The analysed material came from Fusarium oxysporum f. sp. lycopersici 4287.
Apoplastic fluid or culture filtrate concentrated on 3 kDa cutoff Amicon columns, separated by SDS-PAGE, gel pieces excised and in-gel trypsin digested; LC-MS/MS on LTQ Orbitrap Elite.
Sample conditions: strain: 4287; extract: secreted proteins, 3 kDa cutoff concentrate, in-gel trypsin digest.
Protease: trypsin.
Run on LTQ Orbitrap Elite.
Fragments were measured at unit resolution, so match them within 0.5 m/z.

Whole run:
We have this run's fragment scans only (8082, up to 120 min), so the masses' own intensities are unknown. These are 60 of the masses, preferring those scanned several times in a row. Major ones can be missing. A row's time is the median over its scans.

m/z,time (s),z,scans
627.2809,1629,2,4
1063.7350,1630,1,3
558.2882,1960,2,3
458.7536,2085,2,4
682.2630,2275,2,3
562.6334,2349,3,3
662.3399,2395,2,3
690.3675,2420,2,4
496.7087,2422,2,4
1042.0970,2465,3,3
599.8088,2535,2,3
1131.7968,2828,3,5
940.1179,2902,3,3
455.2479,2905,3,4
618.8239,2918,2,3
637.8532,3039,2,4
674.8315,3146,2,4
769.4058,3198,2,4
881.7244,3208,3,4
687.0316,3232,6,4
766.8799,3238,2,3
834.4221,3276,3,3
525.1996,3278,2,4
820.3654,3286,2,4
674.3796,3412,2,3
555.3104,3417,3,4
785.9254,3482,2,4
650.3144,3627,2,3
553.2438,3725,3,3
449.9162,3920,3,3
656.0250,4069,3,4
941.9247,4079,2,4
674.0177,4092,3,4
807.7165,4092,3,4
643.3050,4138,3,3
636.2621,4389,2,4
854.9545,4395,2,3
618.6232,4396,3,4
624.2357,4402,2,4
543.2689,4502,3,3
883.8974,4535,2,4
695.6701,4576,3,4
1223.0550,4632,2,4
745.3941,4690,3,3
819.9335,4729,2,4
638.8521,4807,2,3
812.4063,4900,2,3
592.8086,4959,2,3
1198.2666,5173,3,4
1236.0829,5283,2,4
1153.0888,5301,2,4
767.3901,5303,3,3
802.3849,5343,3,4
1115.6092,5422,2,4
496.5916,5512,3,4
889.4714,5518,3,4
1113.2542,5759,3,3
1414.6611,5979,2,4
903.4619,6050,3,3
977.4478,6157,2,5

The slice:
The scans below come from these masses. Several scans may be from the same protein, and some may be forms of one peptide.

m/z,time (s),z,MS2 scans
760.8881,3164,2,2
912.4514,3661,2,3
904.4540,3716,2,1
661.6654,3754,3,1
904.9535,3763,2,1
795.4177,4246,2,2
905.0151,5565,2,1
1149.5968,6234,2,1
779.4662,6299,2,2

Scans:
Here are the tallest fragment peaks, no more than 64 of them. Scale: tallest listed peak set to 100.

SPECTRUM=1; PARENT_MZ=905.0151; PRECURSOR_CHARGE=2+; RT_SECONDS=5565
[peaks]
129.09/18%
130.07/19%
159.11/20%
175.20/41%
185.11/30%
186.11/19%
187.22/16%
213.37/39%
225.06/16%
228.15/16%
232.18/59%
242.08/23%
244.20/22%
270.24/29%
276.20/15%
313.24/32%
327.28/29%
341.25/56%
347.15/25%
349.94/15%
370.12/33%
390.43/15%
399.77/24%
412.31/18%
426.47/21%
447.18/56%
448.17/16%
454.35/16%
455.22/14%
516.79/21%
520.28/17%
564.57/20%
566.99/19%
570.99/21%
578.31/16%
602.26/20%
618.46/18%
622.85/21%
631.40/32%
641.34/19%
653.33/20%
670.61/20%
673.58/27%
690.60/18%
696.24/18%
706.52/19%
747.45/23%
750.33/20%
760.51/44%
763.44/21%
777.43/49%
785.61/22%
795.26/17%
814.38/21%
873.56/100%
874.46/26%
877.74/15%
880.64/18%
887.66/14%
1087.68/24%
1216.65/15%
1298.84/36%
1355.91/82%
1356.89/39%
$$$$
Assignment: VLGAIGPNTILSAGVVDGR (99%)
Fragment annotation: 175.20: y1 | 185.11: a2 | 213.37: b2 | 232.18: y2 | 270.24: b3 | 341.25: b4 | 347.15: y3 | 426.47: a5 | 454.35: b5 | 602.26: y6 | 673.58: y7 | 760.51: y8 | 873.56: y9 | 874.46: y9 13C | 1087.68: y11 | 1298.84: y13 | 1355.91: y14 | 1356.89: y14 13C

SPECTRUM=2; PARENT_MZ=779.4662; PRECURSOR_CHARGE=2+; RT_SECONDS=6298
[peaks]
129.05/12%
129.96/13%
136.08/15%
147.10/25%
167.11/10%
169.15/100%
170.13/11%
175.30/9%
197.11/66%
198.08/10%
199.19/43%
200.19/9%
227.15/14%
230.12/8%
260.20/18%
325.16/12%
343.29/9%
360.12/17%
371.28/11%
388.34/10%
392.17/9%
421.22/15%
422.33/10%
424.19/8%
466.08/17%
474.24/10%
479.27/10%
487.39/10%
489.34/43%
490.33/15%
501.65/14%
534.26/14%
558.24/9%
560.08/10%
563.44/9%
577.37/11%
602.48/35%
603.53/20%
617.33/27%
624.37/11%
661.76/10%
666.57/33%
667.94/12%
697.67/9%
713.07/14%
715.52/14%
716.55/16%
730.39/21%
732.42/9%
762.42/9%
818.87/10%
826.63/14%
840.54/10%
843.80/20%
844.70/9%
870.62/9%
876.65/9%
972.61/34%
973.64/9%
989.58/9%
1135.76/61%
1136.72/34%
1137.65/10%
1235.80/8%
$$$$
Assignment: LLPVYEQILTQLK (99%)
Fragment annotation: 129.05: y1-H2O | 136.08: imm Y | 147.10: y1 | 199.19: a2 | 227.15: b2 | 260.20: y2 | 371.28: y3-NH3 | 388.34: y3 | 489.34: y4 | 490.33: y4 13C | 602.48: y5 | 666.57: y11²⁺ | 715.52: y6 or b6 | 826.63: y7-NH3 or b7-NH3 | 972.61: y8 | 973.64: y8 13C | 1135.76: y9 | 1136.72: y9 13C

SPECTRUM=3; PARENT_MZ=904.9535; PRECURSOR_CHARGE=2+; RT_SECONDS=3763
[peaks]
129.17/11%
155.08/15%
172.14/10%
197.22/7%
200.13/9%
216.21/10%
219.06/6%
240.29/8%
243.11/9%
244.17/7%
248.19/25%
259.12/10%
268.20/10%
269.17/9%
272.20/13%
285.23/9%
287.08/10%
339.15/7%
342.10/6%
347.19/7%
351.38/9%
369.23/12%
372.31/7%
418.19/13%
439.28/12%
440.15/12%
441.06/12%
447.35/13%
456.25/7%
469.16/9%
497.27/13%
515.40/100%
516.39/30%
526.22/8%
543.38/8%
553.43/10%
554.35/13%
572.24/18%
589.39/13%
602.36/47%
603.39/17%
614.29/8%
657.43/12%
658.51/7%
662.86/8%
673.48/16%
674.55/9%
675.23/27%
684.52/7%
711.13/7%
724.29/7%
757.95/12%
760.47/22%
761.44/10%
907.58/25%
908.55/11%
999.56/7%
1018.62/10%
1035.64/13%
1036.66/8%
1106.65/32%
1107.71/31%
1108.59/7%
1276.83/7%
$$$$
Assignment: MSAGANGIAQFSASPGITK at M+1 (98%)
Fragment annotation: 129.17: y1-H2O | 219.06: b2 | 248.19: y2 | 272.20: b3-H2O | 347.19: b4 | 418.19: b5 | 497.27: y5-H2O | 515.40: y5 | 516.39: y5 13C | 572.24: b7-NH3 | 589.39: b7 | 602.36: y6 | 603.39: y6 13C | 673.48: y7 | 684.52: b8-H2O | 760.47: y8 | 761.44: y8 13C | 907.58: y9 | 908.55: y9 13C | 1018.62: y10-NH3 | 1035.64: y10 | 1036.66: y10 13C | 1106.65: y11 | 1276.83: y13

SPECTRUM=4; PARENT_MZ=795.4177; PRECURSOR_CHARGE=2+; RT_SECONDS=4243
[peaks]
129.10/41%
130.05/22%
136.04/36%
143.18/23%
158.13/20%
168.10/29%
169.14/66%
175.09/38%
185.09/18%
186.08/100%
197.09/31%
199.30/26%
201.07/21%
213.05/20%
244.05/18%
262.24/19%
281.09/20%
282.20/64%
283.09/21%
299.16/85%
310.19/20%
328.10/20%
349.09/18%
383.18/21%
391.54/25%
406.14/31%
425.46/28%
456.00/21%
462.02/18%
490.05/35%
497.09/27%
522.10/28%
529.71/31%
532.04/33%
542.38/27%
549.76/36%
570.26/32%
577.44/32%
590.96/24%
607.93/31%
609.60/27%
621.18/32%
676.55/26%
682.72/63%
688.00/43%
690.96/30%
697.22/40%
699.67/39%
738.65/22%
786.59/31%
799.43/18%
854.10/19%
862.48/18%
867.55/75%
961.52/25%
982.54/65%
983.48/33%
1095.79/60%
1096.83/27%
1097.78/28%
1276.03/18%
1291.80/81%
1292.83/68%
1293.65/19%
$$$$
Assignment: QGLPVIDQSNLYSR (99%)
Fragment annotation: 136.04: imm Y | 158.13: a2 or y1-NH3 | 168.10: b2-H2O | 169.14: b2-NH3 | 175.09: y1 | 186.08: b2 | 262.24: y2 | 281.09: b3-H2O | 282.20: b3-NH3 | 299.16: b3 | 425.46: y3 or y7-H2O²⁺ | 786.59: parent-H2O²⁺ | 867.55: y7 | 982.54: y8 | 983.48: y8 13C | 1095.79: y9 | 1096.83: y9 13C | 1291.80: y11 | 1292.83: y11 13C

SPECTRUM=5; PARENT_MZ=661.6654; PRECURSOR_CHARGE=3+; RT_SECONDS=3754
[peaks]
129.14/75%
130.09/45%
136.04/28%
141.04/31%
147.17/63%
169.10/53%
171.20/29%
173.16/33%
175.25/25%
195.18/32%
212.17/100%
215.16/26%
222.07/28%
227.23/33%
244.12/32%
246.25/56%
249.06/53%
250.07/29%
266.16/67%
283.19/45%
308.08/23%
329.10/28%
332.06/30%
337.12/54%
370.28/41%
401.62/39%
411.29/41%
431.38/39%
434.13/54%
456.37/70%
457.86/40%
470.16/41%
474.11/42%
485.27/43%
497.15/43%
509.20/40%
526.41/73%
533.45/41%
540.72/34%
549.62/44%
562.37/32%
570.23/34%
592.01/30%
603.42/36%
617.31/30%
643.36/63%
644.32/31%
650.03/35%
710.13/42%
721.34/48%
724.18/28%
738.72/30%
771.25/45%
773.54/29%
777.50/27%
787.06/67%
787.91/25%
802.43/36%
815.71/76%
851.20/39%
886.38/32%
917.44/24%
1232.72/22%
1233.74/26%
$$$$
Assignment: NPAAGPGWDTVDKAEEVVK (99%)
Fragment annotation: 129.14: y1-H2O | 147.17: y1 | 212.17: b2 | 246.25: y2 | 283.19: b3 | 411.29: b5 | 434.13: b9²⁺ | 509.20: y9²⁺ | 603.42: y5 | 617.31: y11²⁺ | 710.13: y12²⁺ | 738.72: y13²⁺ | 787.06: y14²⁺ | 802.43: y7 | 815.71: y15²⁺ | 851.20: y16²⁺ | 886.38: y17²⁺ | 917.44: y8 | 1232.72: y11

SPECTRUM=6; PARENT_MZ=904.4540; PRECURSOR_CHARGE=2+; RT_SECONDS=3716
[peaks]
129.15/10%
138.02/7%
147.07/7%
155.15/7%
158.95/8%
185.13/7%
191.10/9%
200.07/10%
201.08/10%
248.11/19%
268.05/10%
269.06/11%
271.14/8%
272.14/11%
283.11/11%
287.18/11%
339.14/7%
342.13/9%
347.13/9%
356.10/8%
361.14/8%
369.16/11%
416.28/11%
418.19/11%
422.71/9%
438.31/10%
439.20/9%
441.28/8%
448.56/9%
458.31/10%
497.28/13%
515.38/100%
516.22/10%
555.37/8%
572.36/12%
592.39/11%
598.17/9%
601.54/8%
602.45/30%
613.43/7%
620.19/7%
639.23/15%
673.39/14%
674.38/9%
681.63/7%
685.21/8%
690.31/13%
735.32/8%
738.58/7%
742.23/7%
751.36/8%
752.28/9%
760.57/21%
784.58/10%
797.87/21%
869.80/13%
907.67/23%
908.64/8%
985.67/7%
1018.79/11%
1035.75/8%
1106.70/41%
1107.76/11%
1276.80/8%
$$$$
Assignment: MSAGANGIAQFSASPGITK (99%)
Fragment annotation: 129.15: y1-H2O | 147.07: y1 | 191.10: a2 | 201.08: b2-H2O | 248.11: y2 | 272.14: b3-H2O | 347.13: b4 | 361.14: y3 | 418.19: b5 or y4 | 497.28: y5-H2O | 515.38: y5 | 516.22: y5 13C | 572.36: b7-NH3 | 601.54: y12-H2O²⁺ | 602.45: y6 | 639.23: y13²⁺ | 673.39: y7 | 685.21: b8-NH3 | 760.57: y8 | 907.67: y9 | 908.64: y9 13C | 1035.75: y10 | 1106.70: y11 | 1107.76: y11 13C

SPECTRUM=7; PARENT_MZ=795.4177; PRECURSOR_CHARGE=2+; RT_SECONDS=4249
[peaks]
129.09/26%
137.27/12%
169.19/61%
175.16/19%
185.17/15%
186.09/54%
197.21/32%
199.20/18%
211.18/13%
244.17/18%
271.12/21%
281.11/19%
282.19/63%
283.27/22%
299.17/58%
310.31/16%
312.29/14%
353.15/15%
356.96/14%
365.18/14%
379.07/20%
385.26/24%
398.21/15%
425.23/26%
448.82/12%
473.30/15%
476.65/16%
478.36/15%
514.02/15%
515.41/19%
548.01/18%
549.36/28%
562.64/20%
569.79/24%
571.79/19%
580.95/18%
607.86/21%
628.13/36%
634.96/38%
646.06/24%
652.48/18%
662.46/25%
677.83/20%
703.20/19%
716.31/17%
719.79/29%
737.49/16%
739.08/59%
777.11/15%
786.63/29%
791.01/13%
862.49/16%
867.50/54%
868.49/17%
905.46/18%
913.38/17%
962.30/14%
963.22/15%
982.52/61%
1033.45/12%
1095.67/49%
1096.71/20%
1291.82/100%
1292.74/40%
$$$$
The same precursor as scan 4 and at about the same time. Shared peaks include scan 4's b2, b3, y1, y7, y8, y9 and y11.
Assignment: QGLPVIDQSNLYSR (99%)
Fragment annotation: 169.19: b2-NH3 | 175.16: y1 | 186.09: b2 | 244.17: y2-H2O | 271.12: a3 | 281.11: b3-H2O | 282.19: b3-NH3 | 299.17: b3 | 425.23: y3 | 478.36: b5-NH3 | 652.48: y5 | 703.20: y12²⁺ | 786.63: parent-H2O²⁺ | 867.50: y7 | 868.49: y7 13C | 982.52: y8 | 1095.67: y9 | 1096.71: y9 13C | 1291.82: y11 | 1292.74: y11 13C

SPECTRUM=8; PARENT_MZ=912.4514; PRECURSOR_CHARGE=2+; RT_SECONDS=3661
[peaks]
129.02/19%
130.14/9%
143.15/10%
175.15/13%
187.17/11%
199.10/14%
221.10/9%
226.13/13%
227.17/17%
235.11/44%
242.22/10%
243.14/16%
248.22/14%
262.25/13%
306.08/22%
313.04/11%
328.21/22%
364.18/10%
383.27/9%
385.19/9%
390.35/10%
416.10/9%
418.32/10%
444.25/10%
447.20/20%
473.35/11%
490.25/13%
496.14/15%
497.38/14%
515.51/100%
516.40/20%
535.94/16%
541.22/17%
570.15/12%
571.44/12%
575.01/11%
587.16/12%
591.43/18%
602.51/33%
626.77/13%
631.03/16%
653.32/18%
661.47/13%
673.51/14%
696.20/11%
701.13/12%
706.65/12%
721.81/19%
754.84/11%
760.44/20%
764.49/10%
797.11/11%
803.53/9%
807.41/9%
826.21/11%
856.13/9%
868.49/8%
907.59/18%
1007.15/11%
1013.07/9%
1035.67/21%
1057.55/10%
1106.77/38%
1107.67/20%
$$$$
Compared with scan 6, this peptide measures about 15.99 Da heavier. Shared peaks include scan 6's y2, y5, y6, y7, y8, y9, y10 and y11.
Assignment: M(+15.99)SAGANGIAQFSASPGITK (99%)
Fragment annotation: 235.11: b2 | 248.22: y2 | 306.08: b3 | 418.32: y4 | 515.51: y5 | 516.40: y5 13C | 602.51: y6 | 673.51: y7 | 696.20: y14²⁺ | 760.44: y8 | 907.59: y9 | 1035.67: y10 | 1106.77: y11 | 1107.67: y11 13C

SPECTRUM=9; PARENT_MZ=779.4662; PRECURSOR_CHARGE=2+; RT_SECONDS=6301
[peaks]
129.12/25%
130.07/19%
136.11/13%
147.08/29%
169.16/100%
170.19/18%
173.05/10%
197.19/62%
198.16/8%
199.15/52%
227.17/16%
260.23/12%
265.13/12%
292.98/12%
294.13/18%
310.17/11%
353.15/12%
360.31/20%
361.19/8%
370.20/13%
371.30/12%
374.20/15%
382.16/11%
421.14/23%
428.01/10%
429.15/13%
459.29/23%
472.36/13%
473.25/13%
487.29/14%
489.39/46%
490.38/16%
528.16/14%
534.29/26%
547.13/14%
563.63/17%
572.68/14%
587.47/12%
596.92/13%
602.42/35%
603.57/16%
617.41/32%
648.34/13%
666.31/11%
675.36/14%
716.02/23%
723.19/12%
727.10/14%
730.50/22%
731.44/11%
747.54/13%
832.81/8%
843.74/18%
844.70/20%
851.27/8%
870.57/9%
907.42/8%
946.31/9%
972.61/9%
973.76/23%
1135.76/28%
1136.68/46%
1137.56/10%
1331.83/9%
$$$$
Same precursor as scan 2 and at about the same time. Shared peaks include scan 2's b2, y1, y2, y4, y5, y8 and y9.
Assignment: LLPVYEQILTQLK (99%)
Fragment annotation: 129.12: y1-H2O | 136.11: imm Y | 147.08: y1 | 199.15: a2 | 227.17: b2 | 260.23: y2 | 472.36: y4-NH3 | 489.39: y4 | 490.38: y4 13C | 602.42: y5 | 603.57: y5 13C | 723.19: y12²⁺ | 843.74: y7 or b7 | 972.61: y8 | 1135.76: y9 | 1331.83: y11

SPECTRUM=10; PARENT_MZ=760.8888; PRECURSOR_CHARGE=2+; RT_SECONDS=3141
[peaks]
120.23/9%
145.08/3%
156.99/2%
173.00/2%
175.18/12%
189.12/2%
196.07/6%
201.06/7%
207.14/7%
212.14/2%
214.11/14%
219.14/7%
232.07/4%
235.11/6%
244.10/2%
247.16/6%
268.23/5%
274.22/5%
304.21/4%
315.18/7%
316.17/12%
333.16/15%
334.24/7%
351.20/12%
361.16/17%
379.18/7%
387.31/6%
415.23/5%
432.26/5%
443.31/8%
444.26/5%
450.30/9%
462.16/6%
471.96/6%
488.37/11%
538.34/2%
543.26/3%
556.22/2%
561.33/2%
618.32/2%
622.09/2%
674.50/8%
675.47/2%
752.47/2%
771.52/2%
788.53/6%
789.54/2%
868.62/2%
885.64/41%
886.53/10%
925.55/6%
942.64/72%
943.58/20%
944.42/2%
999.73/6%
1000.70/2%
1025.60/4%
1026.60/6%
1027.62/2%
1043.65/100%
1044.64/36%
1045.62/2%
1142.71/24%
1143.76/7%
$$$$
Assignment: GSSFVTGPNGETIVR (99%)
Fragment annotation: 120.23: imm F | 145.08: b2 | 175.18: y1 | 214.11: b3-H2O | 232.07: b3 | 274.22: y2 | 351.20: a4 | 361.16: b4-H2O | 379.18: b4 | 387.31: y3 | 443.31: y8²⁺ | 450.30: a5 | 471.96: y9²⁺ | 488.37: y4 | 561.33: b6-H2O | 618.32: b7-H2O | 674.50: y6 | 675.47: y6 13C | 771.52: y7-NH3 | 788.53: y7 | 789.54: y7 13C | 868.62: y8-NH3 | 885.64: y8 | 925.55: y9-NH3 | 942.64: y9 | 943.58: y9 13C | 1025.60: y10-H2O | 1026.60: y10-NH3 | 1027.62: y10-NH3 13C | 1043.65: y10 | 1044.64: y10 13C | 1142.71: y11 | 1143.76: y11 13C

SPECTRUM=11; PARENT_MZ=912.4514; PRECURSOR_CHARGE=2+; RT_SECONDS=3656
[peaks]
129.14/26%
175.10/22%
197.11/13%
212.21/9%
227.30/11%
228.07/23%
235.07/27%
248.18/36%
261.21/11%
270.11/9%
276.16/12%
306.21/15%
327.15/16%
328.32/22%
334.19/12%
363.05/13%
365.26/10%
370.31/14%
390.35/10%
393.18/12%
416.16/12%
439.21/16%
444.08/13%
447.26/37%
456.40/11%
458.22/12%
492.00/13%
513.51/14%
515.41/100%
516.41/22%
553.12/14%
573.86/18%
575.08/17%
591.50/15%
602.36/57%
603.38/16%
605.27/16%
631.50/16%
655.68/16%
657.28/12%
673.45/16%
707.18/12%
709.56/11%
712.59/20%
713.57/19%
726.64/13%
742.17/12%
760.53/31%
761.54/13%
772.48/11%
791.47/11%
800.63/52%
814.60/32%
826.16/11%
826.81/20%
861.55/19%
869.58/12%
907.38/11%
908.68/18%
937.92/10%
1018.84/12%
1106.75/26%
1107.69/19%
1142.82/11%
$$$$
The same precursor as scan 8 and at about the same time. Shared peaks include scan 8's b3, y2, y5, y6, y7, y8, y9 and y11.
Assignment: M(+15.99)SAGANGIAQFSASPGITK (99%)
Fragment annotation: 129.14: y1-H2O | 235.07: b2 | 248.18: y2 | 306.21: b3 | 363.05: b4 | 416.16: b5-H2O | 515.41: y5 | 516.41: y5 13C | 602.36: y6 | 603.38: y6 13C | 605.27: b7 | 673.45: y7 | 760.53: y8 | 761.54: y8 13C | 907.38: y9 | 1106.75: y11 | 1107.69: y11 13C

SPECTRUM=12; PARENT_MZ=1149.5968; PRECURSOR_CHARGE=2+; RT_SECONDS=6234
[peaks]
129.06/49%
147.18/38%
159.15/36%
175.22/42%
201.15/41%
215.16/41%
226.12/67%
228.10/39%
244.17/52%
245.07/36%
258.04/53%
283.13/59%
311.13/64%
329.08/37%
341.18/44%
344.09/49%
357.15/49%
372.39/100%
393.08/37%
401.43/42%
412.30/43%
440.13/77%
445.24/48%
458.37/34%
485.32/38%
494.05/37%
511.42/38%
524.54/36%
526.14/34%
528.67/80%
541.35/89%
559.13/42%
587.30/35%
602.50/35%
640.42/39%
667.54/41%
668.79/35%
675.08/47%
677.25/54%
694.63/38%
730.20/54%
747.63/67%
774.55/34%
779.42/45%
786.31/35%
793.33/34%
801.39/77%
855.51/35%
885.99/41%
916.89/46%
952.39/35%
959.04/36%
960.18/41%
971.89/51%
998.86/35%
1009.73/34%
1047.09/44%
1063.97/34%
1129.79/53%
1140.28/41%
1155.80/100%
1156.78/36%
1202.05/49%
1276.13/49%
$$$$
Assignment: EAGAETVQIDEPVLVFDLPQK (99%)
Fragment annotation: 147.18: y1 | 201.15: b2 | 258.04: b3 | 329.08: b4 | 372.39: y3 | 458.37: b5 | 485.32: y4 | 541.35: b6-H2O | 640.42: b7-H2O | 747.63: y6 | 786.31: b8 | 1155.80: y10 | 1156.78: y10 13C

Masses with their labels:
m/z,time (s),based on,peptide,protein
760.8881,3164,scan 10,GSSFVTGPNGETIVR,WSC domain-containing protein (A0A0J9UQJ8)
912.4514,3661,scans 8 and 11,M(+15.99)SAGANGIAQFSASPGITK,WSC domain-containing protein (A0A0J9UQJ8)
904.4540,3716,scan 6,MSAGANGIAQFSASPGITK,WSC domain-containing protein (A0A0J9UQJ8)
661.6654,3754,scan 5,NPAAGPGWDTVDKAEEVVK,Carboxylesterase type B domain-containing protein (A0A0J9WSQ3)
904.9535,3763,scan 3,MSAGANGIAQFSASPGITK at M+1,WSC domain-containing protein (A0A0J9UQJ8)
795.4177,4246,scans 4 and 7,QGLPVIDQSNLYSR,Woronin body major protein (A0A0J9WIN0)
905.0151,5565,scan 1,VLGAIGPNTILSAGVVDGR,5-methyltetrahydropteroyltriglutamate--homocysteine S-methyltransferase (A0A0J9VR29)
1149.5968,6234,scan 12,EAGAETVQIDEPVLVFDLPQK,5-methyltetrahydropteroyltriglutamate--homocysteine S-methyltransferase (A0A0J9VR29)
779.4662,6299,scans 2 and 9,LLPVYEQILTQLK,5-methyltetrahydropteroyltriglutamate--homocysteine S-methyltransferase (A0A0J9VR29)

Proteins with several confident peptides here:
- Scans 1, 2, 9 and 12: 3 peptides of 5-methyltetrahydropteroyltriglutamate--homocysteine S-methyltransferase (FOXG_12759, A0A0J9VR29). These scans cover residues 187-220 and 279-297 of its 766 residues.
- Scans 3, 6, 8, 10 and 11: 2 peptides of WSC domain-containing protein (FOXG_04802, A0A0J9UQJ8). These scans cover residues 71-104 of its 718 residues.